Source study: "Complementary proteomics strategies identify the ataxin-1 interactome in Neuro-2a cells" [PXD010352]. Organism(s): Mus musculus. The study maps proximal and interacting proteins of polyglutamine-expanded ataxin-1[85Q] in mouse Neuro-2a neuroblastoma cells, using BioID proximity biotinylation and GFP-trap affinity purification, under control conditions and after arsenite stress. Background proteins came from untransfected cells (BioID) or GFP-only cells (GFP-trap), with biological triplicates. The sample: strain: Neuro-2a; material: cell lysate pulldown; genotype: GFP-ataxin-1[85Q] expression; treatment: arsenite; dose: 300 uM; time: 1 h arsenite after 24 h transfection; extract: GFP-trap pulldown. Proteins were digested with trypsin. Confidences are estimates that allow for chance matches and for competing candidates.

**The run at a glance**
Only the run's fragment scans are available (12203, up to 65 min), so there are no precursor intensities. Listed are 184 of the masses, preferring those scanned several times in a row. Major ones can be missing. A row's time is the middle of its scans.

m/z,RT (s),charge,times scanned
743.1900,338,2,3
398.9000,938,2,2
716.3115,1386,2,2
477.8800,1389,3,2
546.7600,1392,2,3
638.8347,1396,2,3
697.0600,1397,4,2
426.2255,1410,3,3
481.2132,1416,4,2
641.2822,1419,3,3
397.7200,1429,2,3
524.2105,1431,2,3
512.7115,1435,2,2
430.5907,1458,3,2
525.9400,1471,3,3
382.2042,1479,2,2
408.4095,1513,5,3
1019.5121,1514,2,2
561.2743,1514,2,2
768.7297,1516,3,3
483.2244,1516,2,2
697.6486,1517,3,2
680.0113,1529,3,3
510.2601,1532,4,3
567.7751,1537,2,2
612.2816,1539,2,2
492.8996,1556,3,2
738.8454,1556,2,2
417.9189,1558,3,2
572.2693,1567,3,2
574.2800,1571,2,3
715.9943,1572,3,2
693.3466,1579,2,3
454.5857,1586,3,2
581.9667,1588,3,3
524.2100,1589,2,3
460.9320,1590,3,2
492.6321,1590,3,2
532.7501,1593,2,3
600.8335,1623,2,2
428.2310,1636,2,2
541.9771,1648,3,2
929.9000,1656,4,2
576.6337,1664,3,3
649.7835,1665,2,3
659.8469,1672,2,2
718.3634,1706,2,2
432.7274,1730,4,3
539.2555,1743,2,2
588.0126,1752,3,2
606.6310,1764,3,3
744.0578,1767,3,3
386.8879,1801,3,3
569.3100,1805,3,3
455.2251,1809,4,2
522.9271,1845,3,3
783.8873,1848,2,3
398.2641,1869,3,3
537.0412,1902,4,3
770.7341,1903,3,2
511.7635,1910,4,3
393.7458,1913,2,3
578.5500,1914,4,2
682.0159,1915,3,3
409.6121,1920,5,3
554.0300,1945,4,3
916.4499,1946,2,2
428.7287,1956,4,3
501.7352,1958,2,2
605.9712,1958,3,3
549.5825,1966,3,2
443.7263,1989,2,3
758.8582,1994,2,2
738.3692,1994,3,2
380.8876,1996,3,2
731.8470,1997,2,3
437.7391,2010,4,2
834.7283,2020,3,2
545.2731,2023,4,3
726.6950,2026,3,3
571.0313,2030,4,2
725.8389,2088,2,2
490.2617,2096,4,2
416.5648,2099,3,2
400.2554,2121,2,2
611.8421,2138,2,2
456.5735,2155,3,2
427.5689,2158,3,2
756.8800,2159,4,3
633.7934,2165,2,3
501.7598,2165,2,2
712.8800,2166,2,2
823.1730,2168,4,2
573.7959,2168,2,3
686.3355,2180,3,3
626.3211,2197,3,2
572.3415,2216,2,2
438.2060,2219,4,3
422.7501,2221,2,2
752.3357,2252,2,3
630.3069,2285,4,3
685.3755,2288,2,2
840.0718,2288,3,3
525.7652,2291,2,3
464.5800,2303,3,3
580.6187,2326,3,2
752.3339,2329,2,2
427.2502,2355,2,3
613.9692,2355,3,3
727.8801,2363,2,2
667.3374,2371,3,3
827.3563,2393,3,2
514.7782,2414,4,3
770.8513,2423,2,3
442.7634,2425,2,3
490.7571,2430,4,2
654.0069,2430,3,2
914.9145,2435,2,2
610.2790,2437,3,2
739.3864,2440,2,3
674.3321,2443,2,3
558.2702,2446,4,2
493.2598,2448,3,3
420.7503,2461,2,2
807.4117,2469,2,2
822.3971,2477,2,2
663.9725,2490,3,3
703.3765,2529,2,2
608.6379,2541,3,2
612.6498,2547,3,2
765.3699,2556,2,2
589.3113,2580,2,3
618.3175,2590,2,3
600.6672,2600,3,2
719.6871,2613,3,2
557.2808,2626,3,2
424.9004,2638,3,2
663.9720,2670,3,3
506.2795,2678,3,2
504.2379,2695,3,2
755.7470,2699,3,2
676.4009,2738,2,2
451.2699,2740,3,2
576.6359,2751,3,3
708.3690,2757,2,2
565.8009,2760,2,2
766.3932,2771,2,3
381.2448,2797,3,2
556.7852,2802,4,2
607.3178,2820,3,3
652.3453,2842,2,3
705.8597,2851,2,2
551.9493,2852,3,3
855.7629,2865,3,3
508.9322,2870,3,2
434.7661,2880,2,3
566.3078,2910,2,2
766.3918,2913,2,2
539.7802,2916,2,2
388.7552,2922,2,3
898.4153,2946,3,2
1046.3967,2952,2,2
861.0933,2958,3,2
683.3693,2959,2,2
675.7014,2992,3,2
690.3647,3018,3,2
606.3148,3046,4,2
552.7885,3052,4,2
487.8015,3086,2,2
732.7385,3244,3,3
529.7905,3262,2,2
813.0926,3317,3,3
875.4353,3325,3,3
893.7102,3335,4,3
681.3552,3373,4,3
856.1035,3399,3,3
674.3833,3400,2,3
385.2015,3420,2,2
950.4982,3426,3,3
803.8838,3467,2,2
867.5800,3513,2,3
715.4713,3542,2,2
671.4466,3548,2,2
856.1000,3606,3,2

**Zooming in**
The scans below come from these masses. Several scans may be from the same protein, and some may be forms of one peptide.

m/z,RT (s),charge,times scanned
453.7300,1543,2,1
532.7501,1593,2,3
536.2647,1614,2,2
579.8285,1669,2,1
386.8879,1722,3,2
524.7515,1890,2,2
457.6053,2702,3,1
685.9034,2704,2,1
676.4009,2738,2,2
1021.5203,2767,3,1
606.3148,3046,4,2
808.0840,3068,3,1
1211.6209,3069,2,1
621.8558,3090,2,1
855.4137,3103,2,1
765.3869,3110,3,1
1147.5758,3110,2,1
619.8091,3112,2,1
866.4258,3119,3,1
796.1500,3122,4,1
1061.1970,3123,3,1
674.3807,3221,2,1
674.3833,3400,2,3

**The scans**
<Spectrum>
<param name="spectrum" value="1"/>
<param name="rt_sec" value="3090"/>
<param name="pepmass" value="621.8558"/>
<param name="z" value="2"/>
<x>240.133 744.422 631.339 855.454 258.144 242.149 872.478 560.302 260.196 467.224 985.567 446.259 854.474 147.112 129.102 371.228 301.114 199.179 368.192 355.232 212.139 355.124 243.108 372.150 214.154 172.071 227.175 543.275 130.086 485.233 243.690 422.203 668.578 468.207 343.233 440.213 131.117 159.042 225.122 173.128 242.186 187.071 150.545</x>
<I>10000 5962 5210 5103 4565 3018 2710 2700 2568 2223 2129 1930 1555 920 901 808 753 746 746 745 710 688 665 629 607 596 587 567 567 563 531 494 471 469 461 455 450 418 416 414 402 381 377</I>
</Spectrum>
Peak identities:
129.102 → y1-H2O
130.086 → y1-NH3
147.112 → y1
172.071 → int. NG
187.071 → int. GE
199.179 → int. II-CO
214.154 → int. IQ-CO
227.175 → int. II
240.133 → b3-H2O
242.149 → int. IQ
242.186 → y2-H2O
243.108 → int. ANG
258.144 → b3
260.196 → y2
301.114 → int. NGE
343.233 → a4
355.232 → int. IIQ
371.228 → b4
372.150 → int. ANGE
446.259 → y4
543.275 → y5-NH3
560.302 → y5
631.339 → y6
744.422 → y7
854.474 → b9
855.454 → y8-NH3
872.478 → y8
985.567 → y9
Best candidate: GSIIQLANGELK
Confidence: 0.99
Competing matches: -

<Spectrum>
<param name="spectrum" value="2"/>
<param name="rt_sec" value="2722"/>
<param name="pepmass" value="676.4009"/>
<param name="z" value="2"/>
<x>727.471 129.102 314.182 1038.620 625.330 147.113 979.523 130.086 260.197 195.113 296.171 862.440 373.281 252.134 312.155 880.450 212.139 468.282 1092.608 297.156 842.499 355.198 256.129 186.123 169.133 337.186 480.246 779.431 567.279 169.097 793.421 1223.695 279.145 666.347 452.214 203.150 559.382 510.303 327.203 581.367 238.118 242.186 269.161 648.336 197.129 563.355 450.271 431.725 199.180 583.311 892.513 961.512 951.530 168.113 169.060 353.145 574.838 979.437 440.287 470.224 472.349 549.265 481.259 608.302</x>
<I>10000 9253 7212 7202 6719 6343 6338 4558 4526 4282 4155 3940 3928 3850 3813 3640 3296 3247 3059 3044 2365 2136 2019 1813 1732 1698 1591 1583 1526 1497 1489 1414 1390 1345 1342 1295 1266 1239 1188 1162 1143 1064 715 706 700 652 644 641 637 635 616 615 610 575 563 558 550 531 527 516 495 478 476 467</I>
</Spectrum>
Peak identities:
129.102 → y1-H2O
130.086 → y1-NH3
147.113 → y1
168.113 → b2-H2O
169.097 → b2-NH3
169.133 → int. PV-CO
186.123 → b2
197.129 → int. PV
238.118 → int. PAS-H2O
242.186 → y2-H2O
256.129 → int. PAS
260.197 → y2
296.171 → b3-H2O
297.156 → b3-NH3
312.155 → int. PVD
314.182 → b3
355.198 → int. PASV
373.281 → y3
431.725 → b9-H2O^2+
468.282 → int. PASVL
472.349 → y4
480.246 → int. PVDPA
481.259 → b10-H2O^2+
510.303 → b5
559.382 → y5
567.279 → int. PVDPAS
574.838 → y11-H2O^2+
581.367 → int. PASVLL
608.302 → b6-NH3
625.330 → b6
727.471 → y7
793.421 → b8
842.499 → y8
862.440 → b9-H2O
880.450 → b9
951.530 → a10
961.512 → b10-H2O
979.523 → b10
1038.620 → y10
1092.608 → b11
1223.695 → y12
Best candidate: KGQPVDPASVLLK
Confidence: 0.99
Competing matches: -

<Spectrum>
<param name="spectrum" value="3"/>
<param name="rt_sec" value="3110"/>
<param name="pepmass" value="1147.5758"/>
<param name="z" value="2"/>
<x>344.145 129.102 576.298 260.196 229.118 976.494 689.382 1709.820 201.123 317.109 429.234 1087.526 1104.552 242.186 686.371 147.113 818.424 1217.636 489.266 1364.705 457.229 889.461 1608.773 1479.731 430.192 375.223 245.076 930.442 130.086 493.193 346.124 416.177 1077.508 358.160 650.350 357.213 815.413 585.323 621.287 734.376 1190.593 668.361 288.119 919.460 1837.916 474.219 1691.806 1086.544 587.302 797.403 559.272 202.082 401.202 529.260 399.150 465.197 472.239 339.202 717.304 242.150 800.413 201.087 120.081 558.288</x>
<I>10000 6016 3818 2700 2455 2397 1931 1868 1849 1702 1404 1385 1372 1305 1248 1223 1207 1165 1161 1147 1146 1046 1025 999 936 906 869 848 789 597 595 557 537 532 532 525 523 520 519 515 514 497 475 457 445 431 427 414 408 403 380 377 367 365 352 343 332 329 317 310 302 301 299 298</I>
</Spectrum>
Peak identities:
120.081 → imm(F)
129.102 → y1-H2O
130.086 → y1-NH3
147.113 → y1
201.087 → int. AE
201.123 → a2
202.082 → int. SN
229.118 → b2
242.150 → int. IQ
242.186 → y2-H2O
245.076 → int. ED
260.196 → y2
288.119 → int. SAE
317.109 → int. SND
344.145 → b3
346.124 → int. TED
357.213 → y3-H2O
358.160 → int. EDL
375.223 → y3
401.202 → int. SAEI
416.177 → int. QSAE
429.234 → a4
430.192 → int. ISND
457.229 → b4
472.239 → y4-NH3
474.219 → int. KTED
489.266 → y4
493.193 → int. TEDF
558.288 → y5-H2O
559.272 → y5-NH3
576.298 → y5
585.323 → b5
668.361 → b6-H2O
686.371 → b6
689.382 → y6
797.403 → b7-H2O
800.413 → y7-H2O
815.413 → b7
818.424 → y7
889.461 → y8
919.460 → y16^2+
930.442 → b8
976.494 → y9
1077.508 → b9
1086.544 → y10-H2O
1087.526 → y10-NH3
1104.552 → y10
1190.593 → b10
1217.636 → y11
1364.705 → y12
1479.731 → y13
1608.773 → y14
1691.806 → y15-H2O
1709.820 → y15
1837.916 → y16
Best candidate: VEDLKTEDFIQSAEISNDLK
Confidence: 0.99
Competing matches: -

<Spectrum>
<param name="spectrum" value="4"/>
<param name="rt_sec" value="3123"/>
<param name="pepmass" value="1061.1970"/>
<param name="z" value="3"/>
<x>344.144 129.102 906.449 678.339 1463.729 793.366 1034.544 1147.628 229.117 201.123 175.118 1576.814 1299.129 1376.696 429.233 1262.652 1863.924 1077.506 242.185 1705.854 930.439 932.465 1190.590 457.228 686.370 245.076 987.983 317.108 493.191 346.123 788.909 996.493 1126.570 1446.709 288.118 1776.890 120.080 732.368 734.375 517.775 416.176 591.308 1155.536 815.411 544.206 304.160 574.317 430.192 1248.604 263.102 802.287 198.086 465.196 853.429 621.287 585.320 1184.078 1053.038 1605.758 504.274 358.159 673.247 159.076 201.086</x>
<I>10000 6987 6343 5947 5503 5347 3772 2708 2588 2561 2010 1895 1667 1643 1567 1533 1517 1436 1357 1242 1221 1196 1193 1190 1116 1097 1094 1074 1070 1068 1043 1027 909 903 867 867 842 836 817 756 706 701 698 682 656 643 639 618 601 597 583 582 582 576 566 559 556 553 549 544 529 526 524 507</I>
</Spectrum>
Against scan 3, this peptide measures about 887.43 Da heavier. The peaks in common include that scan's b3, b4, b5, b6, b7, b8, b9 and b10. Shifted by that mass: scan 3's y1 to 1034.544 (y9 here), y2 to 1147.628 (y10 here), y3 to 1262.652 (y11 here), y4 to 1376.696 (y12 here), y5 to 1463.729 (y13 here).
Peak identities:
120.080 → imm(F)
159.076 → int. SA
175.118 → y1
201.086 → int. AE
201.123 → a2
229.117 → b2
242.185 → int. LK
245.076 → int. ED
263.102 → int. DF
288.118 → int. SAE
304.160 → y2
317.108 → int. SND
344.144 → b3
346.123 → int. TED
358.159 → int. EDL
416.176 → int. QSAE
429.233 → a4
430.192 → int. ISND
457.228 → b4
493.191 → int. TEDF
504.274 → y4
517.775 → y9^2+
574.317 → y10^2+
585.320 → b5
591.308 → y5
678.339 → y6
686.370 → b6
732.368 → y13^2+
788.909 → y14^2+
793.366 → y7
815.411 → b7
853.429 → y15^2+
906.449 → y8
930.439 → b8
932.465 → y17^2+
987.983 → y18-NH3^2+
996.493 → y18^2+
1034.544 → y9
1053.038 → y19^2+
1077.506 → b9
1126.570 → y20^2+
1147.628 → y10
1184.078 → y21^2+
1190.590 → b10
1248.604 → y22^2+
1262.652 → y11
1299.129 → y23^2+
1376.696 → y12
1446.709 → y13-NH3
1463.729 → y13
1576.814 → y14
1605.758 → b14
1705.854 → y15
1776.890 → y16
1863.924 → y17
Best candidate: VEDLKTEDFIQSAEISNDLKIDSSTVER
Confidence: 0.99
Competing matches: -

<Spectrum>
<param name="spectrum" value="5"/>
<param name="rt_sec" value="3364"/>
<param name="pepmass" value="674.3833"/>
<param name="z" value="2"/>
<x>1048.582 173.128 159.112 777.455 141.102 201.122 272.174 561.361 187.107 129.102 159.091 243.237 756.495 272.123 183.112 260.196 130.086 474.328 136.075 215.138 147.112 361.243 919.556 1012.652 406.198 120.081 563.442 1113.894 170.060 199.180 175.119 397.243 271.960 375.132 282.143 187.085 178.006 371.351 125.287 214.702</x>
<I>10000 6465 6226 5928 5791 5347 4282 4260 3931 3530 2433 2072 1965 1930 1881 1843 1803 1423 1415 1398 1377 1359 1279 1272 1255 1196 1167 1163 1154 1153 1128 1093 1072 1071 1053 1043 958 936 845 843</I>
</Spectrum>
Peak identities:
129.102 → y1-H2O
130.086 → y1-NH3
147.112 → y1
159.112 → int. SV-CO
173.128 → a2
183.112 → b2-H2O
187.107 → int. SV
201.122 → b2
215.138 → int. LT
260.196 → y2
272.123 → int. VGD
361.243 → y3
375.132 → int. GDVC
474.328 → y4
561.361 → y5
777.455 → y7
1048.582 → y10
Best candidate: LSVGDVCISLTLK
Confidence: 0.99
Competing matches: -

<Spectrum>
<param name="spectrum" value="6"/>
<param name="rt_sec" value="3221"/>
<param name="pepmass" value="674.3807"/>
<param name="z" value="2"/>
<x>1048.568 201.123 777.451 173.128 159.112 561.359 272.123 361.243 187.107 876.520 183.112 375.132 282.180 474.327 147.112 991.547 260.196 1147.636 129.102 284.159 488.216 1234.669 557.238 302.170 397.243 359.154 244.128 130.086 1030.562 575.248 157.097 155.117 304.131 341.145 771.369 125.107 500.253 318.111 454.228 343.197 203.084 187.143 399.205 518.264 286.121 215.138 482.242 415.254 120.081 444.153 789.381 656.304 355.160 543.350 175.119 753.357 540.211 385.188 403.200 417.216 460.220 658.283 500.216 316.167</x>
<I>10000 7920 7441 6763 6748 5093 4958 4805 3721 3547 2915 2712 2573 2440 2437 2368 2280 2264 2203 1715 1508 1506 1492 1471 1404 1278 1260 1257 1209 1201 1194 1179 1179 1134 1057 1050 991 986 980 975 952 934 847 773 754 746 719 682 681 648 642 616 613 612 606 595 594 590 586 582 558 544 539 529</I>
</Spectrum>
The same precursor as scan 5, but 2 min earlier. Recurring here: scan 5's b2, y1, y2, y3, y4, y5, y7 and y10.
Peak identities:
129.102 → y1-H2O
130.086 → y1-NH3
147.112 → y1
157.097 → int. VG
159.112 → int. SV-CO
173.128 → a2
183.112 → b2-H2O
187.107 → int. SV
187.143 → int. LT-CO
201.123 → b2
203.084 → int. VC
215.138 → int. LT
244.128 → int. SVG
260.196 → y2
272.123 → int. VGD
282.180 → b3-H2O
284.159 → int. SLT-H2O
286.121 → int. CIS-H2O
302.170 → int. SLT
304.131 → int. CIS
316.167 → int. VCI
318.111 → int. DVC
359.154 → int. SVGD
361.243 → y3
375.132 → int. GDVC
403.200 → int. VCIS
415.254 → int. ISLT
417.216 → int. CISL
454.228 → b5-H2O
474.327 → y4
543.350 → y5-H2O
561.359 → y5
656.304 → b7-H2O
777.451 → y7
876.520 → y8
991.547 → y9
1030.562 → y10-H2O
1048.568 → y10
1147.636 → y11
1234.669 → y12
Best candidate: LSVGDVCISLTLK
Confidence: 0.99
Competing matches: -

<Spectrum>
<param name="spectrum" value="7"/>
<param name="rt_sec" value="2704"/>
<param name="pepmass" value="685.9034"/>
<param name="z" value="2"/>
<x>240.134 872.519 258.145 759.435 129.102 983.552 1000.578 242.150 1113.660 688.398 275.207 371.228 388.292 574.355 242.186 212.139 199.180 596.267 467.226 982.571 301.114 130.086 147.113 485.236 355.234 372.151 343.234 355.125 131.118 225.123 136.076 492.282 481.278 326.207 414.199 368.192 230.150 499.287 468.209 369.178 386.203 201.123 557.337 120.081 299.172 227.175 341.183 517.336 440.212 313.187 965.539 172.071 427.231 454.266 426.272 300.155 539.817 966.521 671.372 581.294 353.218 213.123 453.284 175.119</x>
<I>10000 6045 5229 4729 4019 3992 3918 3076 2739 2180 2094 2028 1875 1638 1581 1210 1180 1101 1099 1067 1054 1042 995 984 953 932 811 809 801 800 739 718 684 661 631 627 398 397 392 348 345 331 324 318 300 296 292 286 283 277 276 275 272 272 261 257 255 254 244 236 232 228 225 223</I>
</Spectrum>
Relative to scan 1, this peptide measures about 128.10 Da heavier. Shared peaks include scan 1's b3, b4 and y1. Shifted by that mass: that scan's y2 to 388.292 (y3 here), y4 to 574.355 (y5 here), y5 to 688.398 (y6 here), y6 to 759.435 (y7 here), y7 to 872.519 (y8 here).
Peak identities:
129.102 → y1-H2O
130.086 → y1-NH3
147.113 → y1
172.071 → int. NG
199.180 → int. II-CO
201.123 → int. SI
227.175 → int. II
230.150 → a3
240.134 → b3-H2O
242.150 → int. IQ
242.186 → int. LK
258.145 → b3
275.207 → y2
299.172 → int. LAN
300.155 → int. GEL
301.114 → int. NGE
313.187 → int. QLA
343.234 → a4
353.218 → b4-H2O
355.234 → int. IIQ
371.228 → b4
372.151 → int. ANGE
388.292 → y3
414.199 → int. NGEL
426.272 → int. IQLA
427.231 → int. QLAN
481.278 → b5-H2O
492.282 → y9-NH3^2+
499.287 → b5
517.336 → y4
557.337 → y10^2+
574.355 → y5
671.372 → y6-NH3
688.398 → y6
759.435 → y7
872.519 → y8
982.571 → y9-H2O
983.552 → y9-NH3
1000.578 → y9
1113.660 → y10
Best candidate: GSIIQLANGELKK
Confidence: 0.99
Competing matches: -

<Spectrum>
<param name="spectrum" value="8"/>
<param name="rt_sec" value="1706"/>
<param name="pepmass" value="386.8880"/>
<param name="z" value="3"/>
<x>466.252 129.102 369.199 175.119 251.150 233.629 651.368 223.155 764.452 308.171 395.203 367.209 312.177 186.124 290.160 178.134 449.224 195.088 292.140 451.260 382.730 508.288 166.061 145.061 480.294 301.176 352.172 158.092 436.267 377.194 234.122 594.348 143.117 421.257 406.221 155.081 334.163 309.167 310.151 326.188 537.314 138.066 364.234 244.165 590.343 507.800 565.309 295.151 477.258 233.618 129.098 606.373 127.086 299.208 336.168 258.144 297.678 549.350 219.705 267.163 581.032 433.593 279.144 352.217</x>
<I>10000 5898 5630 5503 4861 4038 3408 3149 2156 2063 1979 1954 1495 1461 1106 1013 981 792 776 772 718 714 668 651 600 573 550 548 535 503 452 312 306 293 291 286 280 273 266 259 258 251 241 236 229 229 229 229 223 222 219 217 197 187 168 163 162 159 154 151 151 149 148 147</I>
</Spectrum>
Peak identities:
127.086 → int. PG-CO
145.061 → b2
155.081 → int. PG
158.092 → y1-NH3
175.119 → y1
186.124 → int. GK
195.088 → int. GH
223.155 → int. LH-CO
233.629 → y4^2+
251.150 → int. LH
258.144 → b3
292.140 → int. PGH
295.151 → y2-NH3
297.678 → y5^2+
299.208 → int. LGK
301.176 → y8^3+
308.171 → int. GLH
312.177 → y2
326.188 → y6^2+
352.172 → y3-NH3
364.234 → int. LHL
367.209 → a4
369.199 → y3
377.194 → b4-H2O
382.730 → y7^2+
395.203 → b4
421.257 → int. GLHL
436.267 → int. HLGK
449.224 → y4-NH3
451.260 → y8^2+
466.252 → y4
480.294 → a5
507.800 → y9^2+
508.288 → b5
537.314 → a6
565.309 → b6
594.348 → y5
651.368 → y6
764.452 → y7
Best candidate: SGLHLGKPGHR
Confidence: 0.99
Competing matches: -

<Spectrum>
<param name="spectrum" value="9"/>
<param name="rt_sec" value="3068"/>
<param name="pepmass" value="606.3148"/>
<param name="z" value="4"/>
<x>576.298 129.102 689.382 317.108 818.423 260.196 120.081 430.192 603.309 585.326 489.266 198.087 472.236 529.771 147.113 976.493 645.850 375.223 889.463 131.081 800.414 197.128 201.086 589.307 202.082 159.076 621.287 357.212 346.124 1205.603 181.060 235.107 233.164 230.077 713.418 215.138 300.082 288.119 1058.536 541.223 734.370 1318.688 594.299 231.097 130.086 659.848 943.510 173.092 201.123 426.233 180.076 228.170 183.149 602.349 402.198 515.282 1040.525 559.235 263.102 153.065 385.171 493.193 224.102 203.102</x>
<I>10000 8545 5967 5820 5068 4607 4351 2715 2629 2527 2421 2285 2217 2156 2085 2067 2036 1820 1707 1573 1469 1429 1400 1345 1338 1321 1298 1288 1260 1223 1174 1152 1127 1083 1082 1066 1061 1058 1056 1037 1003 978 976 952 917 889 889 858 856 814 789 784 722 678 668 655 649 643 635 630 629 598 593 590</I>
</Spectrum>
Compared with scan 3, the neutral mass is about 128.09 Da heavier. Shared peaks include that scan's y2, y3, y4, y5, y6, y7, y8 and y9. Moved by the same mass: that scan's b2 to 357.212 (b3 here), b3 to 472.236 (b4 here), b4 to 585.326 (b5 here), b5 to 713.418 (b6 here), b7 to 943.510 (b8 here).
Peak identities:
120.081 → imm(F)
129.102 → y1-H2O
130.086 → y1-NH3
131.081 → int. SA-CO
147.113 → y1
159.076 → int. SA
173.092 → int. AE-CO
201.086 → int. AE
201.123 → int. IS
202.082 → int. SN
203.102 → int. TE-CO
228.170 → b2
230.077 → int. ND
231.097 → int. TE
235.107 → int. DF-CO
260.196 → y2
263.102 → int. DF
288.119 → int. SAE
317.108 → int. SND
346.124 → int. TED
357.212 → b3
375.223 → y3
430.192 → int. ISND
472.236 → b4
489.266 → y4
493.193 → int. TEDF
529.771 → b9^2+
576.298 → y5
585.326 → b5
594.299 → b10-H2O^2+
603.309 → b10^2+
659.848 → b11^2+
689.382 → y6
713.418 → b6
800.414 → y7-H2O
818.423 → y7
889.463 → y8
943.510 → b8
976.493 → y9
1040.525 → b9-H2O
1058.536 → b9
1205.603 → b10
1318.688 → b11
Best candidate: KVEDLKTEDFIQSAEISNDLK
Confidence: 0.99
Competing matches: -

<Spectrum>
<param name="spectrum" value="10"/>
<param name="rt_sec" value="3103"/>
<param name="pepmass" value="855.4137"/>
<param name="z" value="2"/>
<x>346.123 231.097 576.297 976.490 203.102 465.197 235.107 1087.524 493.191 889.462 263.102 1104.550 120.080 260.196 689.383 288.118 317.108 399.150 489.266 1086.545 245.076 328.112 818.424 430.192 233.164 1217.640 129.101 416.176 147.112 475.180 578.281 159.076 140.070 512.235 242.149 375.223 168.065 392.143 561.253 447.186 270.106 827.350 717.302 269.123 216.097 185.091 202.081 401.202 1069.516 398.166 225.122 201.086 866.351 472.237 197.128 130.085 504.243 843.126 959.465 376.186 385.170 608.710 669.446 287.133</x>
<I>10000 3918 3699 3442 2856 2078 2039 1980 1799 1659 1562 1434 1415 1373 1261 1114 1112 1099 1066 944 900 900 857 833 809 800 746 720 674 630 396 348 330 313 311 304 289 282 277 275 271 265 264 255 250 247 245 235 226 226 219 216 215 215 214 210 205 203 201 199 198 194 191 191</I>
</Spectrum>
Against scan 3, the neutral mass is about 584.32 Da lighter. Shared peaks include scan 3's y4, y5, y6, y7, y8, y9, y10 and y11. Moved by the same mass: that scan's b7 to 231.097 (b2 here), b8 to 346.123 (b3 here), b9 to 493.191 (b4 here).
Peak identities:
120.080 → imm(F)
129.101 → y1-H2O
130.085 → y1-NH3
147.112 → y1
159.076 → int. SA
201.086 → int. AE
202.081 → int. SN
203.102 → a2
216.097 → int. QS
231.097 → b2
235.107 → int. DF-CO
242.149 → int. IQ
245.076 → int. ED
260.196 → y2
263.102 → int. DF
269.123 → int. QSA-H2O
270.106 → int. SAE-H2O
287.133 → int. QSA
288.118 → int. SAE
317.108 → int. SND
328.112 → b3-H2O
346.123 → b3
375.223 → y3
376.186 → int. DFI
392.143 → int. EDF
401.202 → y7-NH3^2+
416.176 → int. QSAE
430.192 → int. ISND
465.197 → a4
472.237 → y4-NH3
475.180 → b4-H2O
489.266 → y4
493.191 → b4
504.243 → int. DFIQ
576.297 → y5
689.383 → y6
717.302 → b6-NH3
818.424 → y7
889.462 → y8
959.465 → y9-NH3
976.490 → y9
1086.545 → y10-H2O
1087.524 → y10-NH3
1104.550 → y10
1217.640 → y11
Best candidate: TEDFIQSAEISNDLK
Confidence: 0.99
Competing matches: -

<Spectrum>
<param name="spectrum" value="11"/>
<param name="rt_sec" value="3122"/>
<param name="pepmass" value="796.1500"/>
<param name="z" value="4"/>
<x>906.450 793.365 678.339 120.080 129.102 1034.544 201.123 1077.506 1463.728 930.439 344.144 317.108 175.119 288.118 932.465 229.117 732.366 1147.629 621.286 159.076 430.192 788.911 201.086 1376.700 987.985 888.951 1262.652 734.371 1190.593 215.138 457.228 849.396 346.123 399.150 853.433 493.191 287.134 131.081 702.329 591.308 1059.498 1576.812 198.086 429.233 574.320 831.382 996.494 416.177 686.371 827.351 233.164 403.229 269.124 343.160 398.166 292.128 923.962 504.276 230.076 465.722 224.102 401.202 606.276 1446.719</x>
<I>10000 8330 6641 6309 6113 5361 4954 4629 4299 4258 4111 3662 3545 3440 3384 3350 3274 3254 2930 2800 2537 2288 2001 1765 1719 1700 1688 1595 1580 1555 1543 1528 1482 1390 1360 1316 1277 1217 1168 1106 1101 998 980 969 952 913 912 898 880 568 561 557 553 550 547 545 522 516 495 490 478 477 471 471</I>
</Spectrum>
The same neutral mass as scan 4, in a different charge state and at about the same time. Recurring here: that scan's y12, y13, y13^2+, y14, y14^2+, y15^2+, y17^2+ and y18^2+.
Peak identities:
120.080 → imm(F)
131.081 → int. SA-CO
159.076 → int. SA
175.119 → y1
201.086 → int. AE
201.123 → a2
229.117 → b2
230.076 → int. ND
287.134 → y2-NH3
288.118 → int. SAE
317.108 → int. SND
343.160 → int. NDL
344.144 → b3
346.123 → int. TED
401.202 → int. SAEI
403.229 → y3
416.177 → int. QSAE
429.233 → a4
430.192 → int. ISND
457.228 → b4
465.722 → b8^2+
493.191 → int. TEDF
504.276 → y4
574.320 → y10^2+
591.308 → y5
678.339 → y6
686.371 → b6
732.366 → y13^2+
788.911 → y14^2+
793.365 → y7
853.433 → y15^2+
888.951 → y16^2+
906.450 → y8
930.439 → b8
932.465 → y17^2+
987.985 → y18-NH3^2+
996.494 → y18^2+
1034.544 → y9
1059.498 → b9-H2O
1077.506 → b9
1147.629 → y10
1190.593 → b10
1262.652 → y11
1376.700 → y12
1463.728 → y13
1576.812 → y14
Best candidate: VEDLKTEDFIQSAEISNDLKIDSSTVER
Confidence: 0.99
Competing matches: -

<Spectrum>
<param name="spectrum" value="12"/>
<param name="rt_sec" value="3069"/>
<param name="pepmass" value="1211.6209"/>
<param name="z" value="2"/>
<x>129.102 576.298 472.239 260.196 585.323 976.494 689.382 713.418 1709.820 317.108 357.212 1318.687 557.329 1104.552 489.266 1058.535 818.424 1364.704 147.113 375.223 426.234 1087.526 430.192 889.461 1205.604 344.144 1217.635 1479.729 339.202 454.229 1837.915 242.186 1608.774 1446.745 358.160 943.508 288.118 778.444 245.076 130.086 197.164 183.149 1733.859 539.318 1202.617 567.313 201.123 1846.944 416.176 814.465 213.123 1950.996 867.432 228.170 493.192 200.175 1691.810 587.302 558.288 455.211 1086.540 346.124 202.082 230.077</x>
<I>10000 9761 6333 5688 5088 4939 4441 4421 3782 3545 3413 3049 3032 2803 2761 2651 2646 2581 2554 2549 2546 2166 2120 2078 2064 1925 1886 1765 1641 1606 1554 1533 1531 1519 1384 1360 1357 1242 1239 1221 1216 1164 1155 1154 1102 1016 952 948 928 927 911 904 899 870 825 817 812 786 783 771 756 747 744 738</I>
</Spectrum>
Same neutral mass as scan 9, in a different charge state and at about the same time. Shared peaks include that scan's y2, y3, y4, y5, y6, y7, y8 and y9.
Peak identities:
129.102 → y1-H2O
130.086 → y1-NH3
147.113 → y1
200.175 → a2
201.123 → int. IS
202.082 → int. SN
228.170 → b2
230.077 → int. ND
242.186 → y2-H2O
245.076 → int. ED
260.196 → y2
288.118 → int. SAE
317.108 → int. SND
339.202 → b3-H2O
344.144 → int. VED
346.124 → int. TED
357.212 → b3
358.160 → int. EDL
375.223 → y3
416.176 → int. QSAE
430.192 → int. ISND
454.229 → b4-H2O
455.211 → b4-NH3
472.239 → b4
489.266 → y4
493.192 → int. TEDF
557.329 → a5
558.288 → y5-H2O
567.313 → b5-H2O
576.298 → y5
585.323 → b5
689.382 → y6
713.418 → b6
814.465 → b7
818.424 → y7
867.432 → b15^2+
889.461 → y8
943.508 → b8
976.494 → y9
1058.535 → b9
1086.540 → y10-H2O
1087.526 → y10-NH3
1104.552 → y10
1202.617 → parent-H2O^2+
1205.604 → b10
1217.635 → y11
1318.687 → b11
1364.704 → y12
1446.745 → b12
1479.729 → y13
1608.774 → y14
1691.810 → y15-H2O
1709.820 → y15
1733.859 → b15
1837.915 → y16
1846.944 → b16
1950.996 → y17
Best candidate: KVEDLKTEDFIQSAEISNDLK
Confidence: 0.99
Competing matches: -

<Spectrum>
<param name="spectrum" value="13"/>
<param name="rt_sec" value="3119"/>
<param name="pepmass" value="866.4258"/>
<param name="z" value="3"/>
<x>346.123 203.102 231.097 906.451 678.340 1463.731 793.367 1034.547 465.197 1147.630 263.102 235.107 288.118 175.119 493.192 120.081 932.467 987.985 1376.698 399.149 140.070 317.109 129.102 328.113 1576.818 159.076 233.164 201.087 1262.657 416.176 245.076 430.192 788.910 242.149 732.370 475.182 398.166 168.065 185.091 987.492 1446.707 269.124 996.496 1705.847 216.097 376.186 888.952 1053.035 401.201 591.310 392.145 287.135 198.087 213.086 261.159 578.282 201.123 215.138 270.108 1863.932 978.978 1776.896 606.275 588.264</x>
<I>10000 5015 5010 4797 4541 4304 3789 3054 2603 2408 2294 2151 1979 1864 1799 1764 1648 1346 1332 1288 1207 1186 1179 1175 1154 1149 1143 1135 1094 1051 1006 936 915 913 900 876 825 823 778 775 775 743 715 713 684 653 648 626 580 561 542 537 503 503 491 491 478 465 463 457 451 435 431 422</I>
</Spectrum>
Compared with scan 4, the neutral mass is about 584.31 Da lighter. Shared peaks include scan 4's y14, y14^2+, y15, y16, y17, y17^2+, y18^2+ and y19^2+. Shifted by that mass: scan 4's b7 to 231.097 (b2 here), b8 to 346.123 (b3 here), b9 to 493.192 (b4 here), b10 to 606.275 (b5 here).
Peak identities:
120.081 → imm(F)
159.076 → int. SA
175.119 → y1
198.087 → int. QS-H2O
201.087 → int. AE
201.123 → int. IS
203.102 → a2
213.086 → b2-H2O
216.097 → int. QS
231.097 → b2
233.164 → int. FI-CO
235.107 → int. DF-CO
242.149 → int. IQ
245.076 → int. ED
261.159 → int. FI
263.102 → int. DF
270.108 → int. SAE-H2O
287.135 → y2-NH3
288.118 → int. SAE
317.109 → int. SND
328.113 → b3-H2O
346.123 → b3
376.186 → int. DFI
392.145 → int. EDF
401.201 → int. SAEI
416.176 → int. QSAE
430.192 → int. ISND
465.197 → a4
475.182 → b4-H2O
493.192 → b4
578.282 → a5
588.264 → b5-H2O
591.310 → y5
606.275 → b5
678.340 → y6
732.370 → y13^2+
788.910 → y14^2+
793.367 → y7
888.952 → y16^2+
906.451 → y8
932.467 → y17^2+
987.492 → y18-H2O^2+
987.985 → y18-NH3^2+
996.496 → y18^2+
1034.547 → y9
1053.035 → y19^2+
1147.630 → y10
1262.657 → y11
1376.698 → y12
1446.707 → y13-NH3
1463.731 → y13
1576.818 → y14
1705.847 → y15
1776.896 → y16
1863.932 → y17
Best candidate: TEDFIQSAEISNDLKIDSSTVER
Confidence: 0.99
Competing matches: -

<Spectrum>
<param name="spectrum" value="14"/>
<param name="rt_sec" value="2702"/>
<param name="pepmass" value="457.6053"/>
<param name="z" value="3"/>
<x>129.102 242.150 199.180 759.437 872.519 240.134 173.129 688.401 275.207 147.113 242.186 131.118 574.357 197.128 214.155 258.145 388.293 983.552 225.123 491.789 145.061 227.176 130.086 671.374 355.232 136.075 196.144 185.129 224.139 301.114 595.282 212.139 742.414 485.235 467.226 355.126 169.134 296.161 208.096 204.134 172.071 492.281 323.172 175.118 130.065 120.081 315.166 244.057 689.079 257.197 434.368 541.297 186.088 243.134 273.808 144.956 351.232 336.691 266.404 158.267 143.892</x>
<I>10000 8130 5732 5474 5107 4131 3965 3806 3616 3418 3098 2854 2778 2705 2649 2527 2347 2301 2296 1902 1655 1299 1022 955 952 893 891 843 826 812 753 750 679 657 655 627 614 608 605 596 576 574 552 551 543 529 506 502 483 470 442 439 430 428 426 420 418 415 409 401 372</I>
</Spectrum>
The same neutral mass as scan 7, at another charge and at about the same time. The peaks in common include scan 7's b3, y1, y2, y3, y5, y6, y7 and y8.
Peak identities:
129.102 → y1-H2O
130.086 → y1-NH3
145.061 → b2
147.113 → y1
172.071 → int. NG
185.129 → int. LA
186.088 → int. AN
199.180 → int. II-CO
214.155 → int. IQ-CO
225.123 → int. EL-H2O
227.176 → int. II
240.134 → b3-H2O
242.150 → int. IQ
242.186 → int. LK
243.134 → int. EL
257.197 → y2-H2O
258.145 → b3
275.207 → y2
301.114 → int. NGE
355.232 → int. IIQ
388.293 → y3
491.789 → y9-H2O^2+
492.281 → y9-NH3^2+
574.357 → y5
671.374 → y6-NH3
688.401 → y6
742.414 → y7-NH3
759.437 → y7
872.519 → y8
983.552 → y9-NH3
Best candidate: GSIIQLANGELKK
Confidence: 0.99
Competing matches: -

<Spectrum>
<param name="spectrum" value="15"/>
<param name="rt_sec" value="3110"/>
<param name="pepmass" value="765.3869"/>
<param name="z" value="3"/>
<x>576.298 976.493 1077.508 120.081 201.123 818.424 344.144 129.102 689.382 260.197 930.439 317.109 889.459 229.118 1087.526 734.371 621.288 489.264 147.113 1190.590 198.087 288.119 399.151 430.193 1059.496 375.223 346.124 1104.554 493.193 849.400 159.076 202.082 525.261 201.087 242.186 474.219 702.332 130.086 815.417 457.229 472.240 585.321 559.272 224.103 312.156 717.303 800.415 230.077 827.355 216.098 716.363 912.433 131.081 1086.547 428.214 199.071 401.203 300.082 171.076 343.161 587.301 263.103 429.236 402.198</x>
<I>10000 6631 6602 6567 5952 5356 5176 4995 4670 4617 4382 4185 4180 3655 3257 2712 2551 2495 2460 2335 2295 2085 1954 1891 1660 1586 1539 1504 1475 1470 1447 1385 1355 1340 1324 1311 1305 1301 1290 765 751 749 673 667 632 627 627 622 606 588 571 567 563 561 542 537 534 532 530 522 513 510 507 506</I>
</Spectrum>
The same neutral mass as scan 3, at another charge and at about the same time. Recurring here: scan 3's y3, y4, y5, y6, y7, y8, y9 and y10.
Peak identities:
120.081 → imm(F)
129.102 → y1-H2O
130.086 → y1-NH3
131.081 → int. SA-CO
147.113 → y1
159.076 → int. SA
198.087 → int. QS-H2O
201.087 → int. AE
201.123 → a2
202.082 → int. SN
216.098 → int. QS
229.118 → b2
230.077 → int. ND
242.186 → y2-H2O
260.197 → y2
263.103 → int. DF
288.119 → int. SAE
317.109 → int. SND
343.161 → int. NDL
344.144 → b3
346.124 → int. TED
375.223 → y3
401.203 → y7-NH3^2+
429.236 → a4
430.193 → int. ISND
457.229 → b4
472.240 → y4-NH3
474.219 → int. KTED
489.264 → y4
493.193 → int. TEDF
559.272 → y5-NH3
576.298 → y5
585.321 → b5
689.382 → y6
800.415 → y7-H2O
815.417 → b7
818.424 → y7
889.459 → y8
912.433 → b8-H2O
930.439 → b8
976.493 → y9
1059.496 → b9-H2O
1077.508 → b9
1086.547 → y10-H2O
1087.526 → y10-NH3
1104.554 → y10
1190.590 → b10
Best candidate: VEDLKTEDFIQSAEISNDLK
Confidence: 0.99
Competing matches: -

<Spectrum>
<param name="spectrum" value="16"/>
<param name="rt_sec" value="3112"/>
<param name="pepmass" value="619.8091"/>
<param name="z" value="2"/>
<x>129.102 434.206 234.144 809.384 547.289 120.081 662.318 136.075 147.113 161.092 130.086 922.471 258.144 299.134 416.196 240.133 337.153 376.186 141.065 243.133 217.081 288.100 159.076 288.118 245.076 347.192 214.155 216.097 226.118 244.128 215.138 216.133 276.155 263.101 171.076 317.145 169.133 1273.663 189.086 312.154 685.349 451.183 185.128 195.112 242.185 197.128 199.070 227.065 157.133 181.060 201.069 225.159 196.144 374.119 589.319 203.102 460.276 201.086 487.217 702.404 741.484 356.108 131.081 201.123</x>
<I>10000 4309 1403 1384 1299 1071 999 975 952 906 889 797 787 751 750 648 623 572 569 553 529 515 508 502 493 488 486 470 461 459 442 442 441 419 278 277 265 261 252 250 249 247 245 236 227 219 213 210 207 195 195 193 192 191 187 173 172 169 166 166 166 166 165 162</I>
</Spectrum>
Peak identities:
120.081 → imm(F)
129.102 → y1-H2O
130.086 → y1-NH3
147.113 → y1
161.092 → a2
171.076 → b2-H2O
189.086 → b2
201.069 → int. PC
216.097 → int. SQ
216.133 → y2-H2O
234.144 → y2
263.101 → int. FD
288.100 → int. PCS
299.134 → b3-H2O
317.145 → b3
337.153 → y3
376.186 → int. LFD
416.196 → y4-H2O
434.206 → y4
547.289 → y5
662.318 → y6
809.384 → y7
922.471 → y8
Best candidate: TSQLFDLPCSK
Confidence: 0.99
Competing matches: -

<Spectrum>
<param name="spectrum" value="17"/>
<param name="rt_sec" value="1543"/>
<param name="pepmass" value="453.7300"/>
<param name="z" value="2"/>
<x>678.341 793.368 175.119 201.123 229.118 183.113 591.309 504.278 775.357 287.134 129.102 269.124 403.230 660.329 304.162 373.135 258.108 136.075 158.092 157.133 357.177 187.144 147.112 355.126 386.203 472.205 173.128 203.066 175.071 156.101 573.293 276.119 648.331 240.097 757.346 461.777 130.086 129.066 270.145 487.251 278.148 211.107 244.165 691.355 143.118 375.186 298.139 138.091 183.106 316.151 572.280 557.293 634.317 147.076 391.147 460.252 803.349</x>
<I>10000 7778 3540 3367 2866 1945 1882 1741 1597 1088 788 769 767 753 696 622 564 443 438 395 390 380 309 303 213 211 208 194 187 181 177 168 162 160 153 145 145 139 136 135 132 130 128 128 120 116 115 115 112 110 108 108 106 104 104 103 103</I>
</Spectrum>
Against scan 13, this peptide measures about 1690.81 Da lighter. Recurring here: scan 13's y1, y5, y6 and y7.
Peak identities:
147.076 → int. SS-CO
158.092 → y1-NH3
175.071 → int. SS
175.119 → y1
201.123 → a2
203.066 → int. DS
211.107 → b2-H2O
229.118 → b2
258.108 → int. SST-H2O
276.119 → int. SST
287.134 → y2-NH3
298.139 → b3-H2O
304.162 → y2
316.151 → b3
375.186 → int. SSTV
386.203 → y3-NH3
391.147 → int. DSST
403.230 → y3
487.251 → y4-NH3
504.278 → y4
573.293 → y5-H2O
591.309 → y5
660.329 → y6-H2O
678.341 → y6
775.357 → y7-H2O
793.368 → y7
Best candidate: IDSSTVER
Confidence: 0.99
Competing matches: -

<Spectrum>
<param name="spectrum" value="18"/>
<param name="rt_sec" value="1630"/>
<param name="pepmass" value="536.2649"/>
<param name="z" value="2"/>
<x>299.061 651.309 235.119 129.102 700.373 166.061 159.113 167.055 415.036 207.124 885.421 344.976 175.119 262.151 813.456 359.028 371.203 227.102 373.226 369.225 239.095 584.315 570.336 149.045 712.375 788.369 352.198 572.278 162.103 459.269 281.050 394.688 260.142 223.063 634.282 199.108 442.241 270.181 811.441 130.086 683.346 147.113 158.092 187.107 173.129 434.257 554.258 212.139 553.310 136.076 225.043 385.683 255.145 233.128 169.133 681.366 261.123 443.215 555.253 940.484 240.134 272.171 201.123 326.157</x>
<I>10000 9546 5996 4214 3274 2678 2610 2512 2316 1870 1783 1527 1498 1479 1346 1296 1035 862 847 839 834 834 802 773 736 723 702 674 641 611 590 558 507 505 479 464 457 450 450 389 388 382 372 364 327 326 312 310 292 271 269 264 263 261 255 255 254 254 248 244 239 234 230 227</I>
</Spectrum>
Peak identities:
136.076 → imm(Y)
158.092 → y1-NH3
159.113 → a2
175.119 → y1
187.107 → b2
262.151 → y2
326.157 → y5^2+
385.683 → y6-H2O^2+
394.688 → y6^2+
443.215 → y7^2+
554.258 → y4
634.282 → y5-NH3
651.309 → y5
788.369 → y6
885.421 → y7
Best candidate: SVPHPYESR
Confidence: 0.99
Competing matches: -

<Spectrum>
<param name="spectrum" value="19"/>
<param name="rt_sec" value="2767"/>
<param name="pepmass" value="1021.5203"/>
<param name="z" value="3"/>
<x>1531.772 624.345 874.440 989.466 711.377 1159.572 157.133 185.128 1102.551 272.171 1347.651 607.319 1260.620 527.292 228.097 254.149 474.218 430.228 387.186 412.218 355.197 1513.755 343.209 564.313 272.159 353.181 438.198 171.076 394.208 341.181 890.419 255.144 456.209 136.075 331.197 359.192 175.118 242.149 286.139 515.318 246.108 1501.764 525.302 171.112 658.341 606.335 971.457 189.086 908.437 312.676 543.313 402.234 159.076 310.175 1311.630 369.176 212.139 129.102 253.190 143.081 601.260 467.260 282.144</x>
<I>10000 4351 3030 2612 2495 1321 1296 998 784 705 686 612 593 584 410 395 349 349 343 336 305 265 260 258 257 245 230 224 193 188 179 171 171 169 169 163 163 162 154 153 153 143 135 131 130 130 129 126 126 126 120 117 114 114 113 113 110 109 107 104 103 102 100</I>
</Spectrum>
Peak identities:
136.075 → imm(Y)
157.133 → int. AL-CO
159.076 → int. GT
171.076 → int. TS-H2O
171.112 → int. GL
175.118 → y1
185.128 → int. AL
189.086 → int. TS
228.097 → int. GTS-H2O
242.149 → int. LQ
246.108 → int. GTS
254.149 → int. ALS-H2O
255.144 → y2-NH3
272.159 → int. ALS
272.171 → y2
282.144 → int. SPP
286.139 → int. GLD
312.676 → y6^2+
343.209 → y3
353.181 → int. PPSA
369.176 → int. SPPS
527.292 → y5
606.335 → y6-H2O
607.319 → y6-NH3
624.345 → y6
711.377 → y7
874.440 → y8
908.437 → b19-NH3^2+
971.457 → y9-H2O
989.466 → y9
1102.551 → y10
1159.572 → y11
1501.764 → y15
Best candidate: AGTSGEHGLQGMGLHKALSAGLDYSPPSAPR
Confidence: 0.90
Competing matches: -

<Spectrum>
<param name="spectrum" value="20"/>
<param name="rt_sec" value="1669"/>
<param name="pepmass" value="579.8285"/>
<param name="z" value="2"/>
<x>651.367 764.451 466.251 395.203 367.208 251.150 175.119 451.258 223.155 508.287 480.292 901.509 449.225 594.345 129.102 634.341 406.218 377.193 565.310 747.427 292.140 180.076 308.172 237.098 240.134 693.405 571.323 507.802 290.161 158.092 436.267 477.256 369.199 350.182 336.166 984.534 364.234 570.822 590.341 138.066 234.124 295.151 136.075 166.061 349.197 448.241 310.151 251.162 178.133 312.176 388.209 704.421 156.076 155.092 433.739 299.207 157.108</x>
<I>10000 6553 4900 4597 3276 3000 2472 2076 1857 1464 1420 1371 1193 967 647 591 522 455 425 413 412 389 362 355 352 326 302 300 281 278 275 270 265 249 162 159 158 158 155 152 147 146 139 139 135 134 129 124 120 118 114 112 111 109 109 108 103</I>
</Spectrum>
The same neutral mass as scan 8, at another charge. Shared peaks include scan 8's y2, y3, y4, y5, y6, y7, y8^2+ and y9^2+.
Peak identities:
157.108 → y1-H2O
158.092 → y1-NH3
175.119 → y1
223.155 → int. LH-CO
240.134 → b3-H2O
251.150 → int. LH
292.140 → int. PGH
295.151 → y2-NH3
299.207 → int. LGK
308.172 → int. GLH
312.176 → y2
364.234 → int. LHL
367.208 → a4
369.199 → y3
377.193 → b4-H2O
395.203 → b4
436.267 → int. HLGK
448.241 → y4-H2O
449.225 → y4-NH3
451.258 → y8^2+
466.251 → y4
480.292 → a5
507.802 → y9^2+
508.287 → b5
565.310 → b6
570.822 → parent-H2O^2+
594.345 → y5
634.341 → y6-NH3
651.367 → y6
693.405 → b7
747.427 → y7-NH3
764.451 → y7
901.509 → y8
984.534 → b10
Best candidate: SGLHLGKPGHR
Confidence: 0.99
Competing matches: -

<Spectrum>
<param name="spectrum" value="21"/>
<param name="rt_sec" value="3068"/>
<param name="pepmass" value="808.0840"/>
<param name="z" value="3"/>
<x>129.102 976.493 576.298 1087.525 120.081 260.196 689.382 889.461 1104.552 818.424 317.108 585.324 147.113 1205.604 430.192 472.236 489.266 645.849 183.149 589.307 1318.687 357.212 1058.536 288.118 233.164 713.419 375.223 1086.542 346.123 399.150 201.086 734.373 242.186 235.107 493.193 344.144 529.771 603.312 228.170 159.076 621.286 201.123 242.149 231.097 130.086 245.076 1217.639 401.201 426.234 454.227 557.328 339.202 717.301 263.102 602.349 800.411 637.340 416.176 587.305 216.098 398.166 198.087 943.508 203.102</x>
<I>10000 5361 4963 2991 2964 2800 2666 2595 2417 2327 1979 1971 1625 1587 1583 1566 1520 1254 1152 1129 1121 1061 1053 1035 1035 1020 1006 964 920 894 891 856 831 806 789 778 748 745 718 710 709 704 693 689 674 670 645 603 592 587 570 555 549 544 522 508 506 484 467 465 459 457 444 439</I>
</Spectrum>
The same neutral mass as scan 9, at another charge and at about the same time. Shared peaks include that scan's y2, y3, y4, y5, y6, y7, y8 and y9.
Peak identities:
120.081 → imm(F)
129.102 → y1-H2O
130.086 → y1-NH3
147.113 → y1
159.076 → int. SA
198.087 → int. QS-H2O
201.086 → int. AE
201.123 → int. IS
203.102 → int. TE-CO
216.098 → int. QS
228.170 → b2
231.097 → int. TE
235.107 → int. DF-CO
242.149 → int. IQ
242.186 → y2-H2O
245.076 → int. ED
260.196 → y2
263.102 → int. DF
288.118 → int. SAE
317.108 → int. SND
339.202 → b3-H2O
344.144 → int. VED
346.123 → int. TED
357.212 → b3
375.223 → y3
401.201 → y7-NH3^2+
416.176 → int. QSAE
430.192 → int. ISND
454.227 → b4-H2O
472.236 → b4
489.266 → y4
493.193 → int. TEDF
529.771 → b9^2+
557.328 → a5
576.298 → y5
585.324 → b5
689.382 → y6
713.419 → b6
800.411 → y7-H2O
818.424 → y7
889.461 → y8
943.508 → b8
976.493 → y9
1058.536 → b9
1086.542 → y10-H2O
1087.525 → y10-NH3
1104.552 → y10
1205.604 → b10
1217.639 → y11
1318.687 → b11
Best candidate: KVEDLKTEDFIQSAEISNDLK
Confidence: 0.99
Competing matches: -

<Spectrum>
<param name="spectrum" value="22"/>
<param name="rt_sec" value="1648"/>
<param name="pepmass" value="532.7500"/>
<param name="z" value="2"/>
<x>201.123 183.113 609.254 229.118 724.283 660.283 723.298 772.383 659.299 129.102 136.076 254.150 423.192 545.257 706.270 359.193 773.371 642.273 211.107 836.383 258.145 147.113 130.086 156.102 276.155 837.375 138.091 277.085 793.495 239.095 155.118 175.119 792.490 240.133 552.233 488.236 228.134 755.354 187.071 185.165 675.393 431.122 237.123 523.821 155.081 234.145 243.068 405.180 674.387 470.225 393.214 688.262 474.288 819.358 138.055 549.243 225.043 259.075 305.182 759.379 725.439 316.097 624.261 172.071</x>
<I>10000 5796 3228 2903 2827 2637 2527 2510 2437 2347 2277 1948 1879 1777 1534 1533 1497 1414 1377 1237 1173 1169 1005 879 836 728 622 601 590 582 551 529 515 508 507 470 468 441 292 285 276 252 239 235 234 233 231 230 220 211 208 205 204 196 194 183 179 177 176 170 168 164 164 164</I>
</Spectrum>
Peak identities:
129.102 → y1-H2O
130.086 → y1-NH3
147.113 → y1
172.071 → int. NG
187.071 → int. GE
201.123 → a2
211.107 → b2-H2O
228.134 → int. LN
229.118 → b2
258.145 → y2-H2O
259.075 → int. EM[Oxidation]-H2O
276.155 → y2
277.085 → int. EM[Oxidation]
359.193 → y3-CH4SO
405.180 → y3-H2O
423.192 → y3
488.236 → y4-CH4SO
545.257 → y5-CH4SO
552.233 → y4
609.254 → y5
659.299 → y6-CH4SO
706.270 → y6-NH3
723.298 → y6
772.383 → y7-CH4SO
819.358 → y7-NH3
836.383 → y7
Best candidate: EVLNGEM[Oxidation]EK
Confidence: 0.99
Competing matches: -

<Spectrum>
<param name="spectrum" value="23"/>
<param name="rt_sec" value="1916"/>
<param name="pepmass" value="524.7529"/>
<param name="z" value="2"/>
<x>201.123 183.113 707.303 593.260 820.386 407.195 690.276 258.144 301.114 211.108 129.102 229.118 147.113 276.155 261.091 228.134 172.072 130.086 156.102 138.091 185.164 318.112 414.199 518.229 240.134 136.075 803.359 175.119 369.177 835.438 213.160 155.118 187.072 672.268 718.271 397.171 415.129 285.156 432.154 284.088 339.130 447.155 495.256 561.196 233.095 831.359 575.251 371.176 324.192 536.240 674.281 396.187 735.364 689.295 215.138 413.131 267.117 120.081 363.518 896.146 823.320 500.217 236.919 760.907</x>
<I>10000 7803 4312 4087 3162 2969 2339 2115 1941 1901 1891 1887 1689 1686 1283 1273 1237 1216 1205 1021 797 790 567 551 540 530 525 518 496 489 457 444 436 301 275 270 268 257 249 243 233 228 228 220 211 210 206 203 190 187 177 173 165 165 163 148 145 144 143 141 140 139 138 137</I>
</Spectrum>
Relative to scan 22, this peptide measures about 15.99 Da lighter. Shared peaks include scan 22's b2, y1 and y2. Moved by the same mass: scan 22's y3 to 407.195, y4 to 536.240, y5 to 593.260, y6 to 707.303, y7 to 820.386.
Peak identities:
129.102 → y1-H2O
130.086 → y1-NH3
147.113 → y1
172.072 → int. NG
185.164 → int. VL-CO
187.072 → int. GE
201.123 → a2
211.108 → b2-H2O
213.160 → int. VL
228.134 → int. LN
229.118 → b2
233.095 → int. EM-CO
258.144 → y2-H2O
261.091 → int. EM
276.155 → y2
285.156 → int. LNG
301.114 → int. NGE
318.112 → int. GEM
324.192 → b3-H2O
407.195 → y3
414.199 → int. LNGE
432.154 → int. NGEM
447.155 → int. GEME
495.256 → b5-H2O
518.229 → y4-H2O
536.240 → y4
575.251 → y5-H2O
593.260 → y5
689.295 → y6-H2O
690.276 → y6-NH3
707.303 → y6
803.359 → y7-NH3
820.386 → y7
Best candidate: EVLNGEMEK
Confidence: 0.99
Competing matches: -

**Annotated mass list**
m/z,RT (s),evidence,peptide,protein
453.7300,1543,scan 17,IDSSTVER,Atxn1
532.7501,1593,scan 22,EVLNGEM[Oxidation]EK,Atxn1
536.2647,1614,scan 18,SVPHPYESR,Atxn1
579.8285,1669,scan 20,SGLHLGKPGHR,Atxn1
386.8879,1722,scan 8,SGLHLGKPGHR,Atxn1
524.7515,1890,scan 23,EVLNGEMEK,Atxn1
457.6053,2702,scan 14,GSIIQLANGELKK,Atxn1
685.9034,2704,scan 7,GSIIQLANGELKK,Atxn1
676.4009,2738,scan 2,KGQPVDPASVLLK,Atxn1
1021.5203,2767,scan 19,AGTSGEHGLQGMGLHKALSAGLDYSPPSAPR,Atxn1
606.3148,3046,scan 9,KVEDLKTEDFIQSAEISNDLK,Atxn1
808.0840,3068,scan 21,KVEDLKTEDFIQSAEISNDLK,Atxn1
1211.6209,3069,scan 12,KVEDLKTEDFIQSAEISNDLK,Atxn1
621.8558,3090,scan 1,GSIIQLANGELK,Atxn1
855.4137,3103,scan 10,TEDFIQSAEISNDLK,Atxn1
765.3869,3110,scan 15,VEDLKTEDFIQSAEISNDLK,Atxn1
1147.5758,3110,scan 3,VEDLKTEDFIQSAEISNDLK,Atxn1
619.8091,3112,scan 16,TSQLFDLPCSK,Atxn1
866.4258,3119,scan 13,TEDFIQSAEISNDLKIDSSTVER,Atxn1
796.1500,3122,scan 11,VEDLKTEDFIQSAEISNDLKIDSSTVER,Atxn1
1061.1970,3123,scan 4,VEDLKTEDFIQSAEISNDLKIDSSTVER,Atxn1
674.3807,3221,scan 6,LSVGDVCISLTLK,Atxn1
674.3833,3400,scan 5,LSVGDVCISLTLK,Atxn1

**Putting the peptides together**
- Scans 1, 2, 3, 4, 5, 6, 7, 8, 9, 10, 11, 12, 13, 14, 15, 16, 17, 18, 19, 20, 21, 22 and 23: 15 peptides of Ataxin-1 (Atxn1, P54254). These scans cover residues 63-93, 298-306, 327-335, 390-400, 553-593, 641-664 and 673-685 of its 791 residues.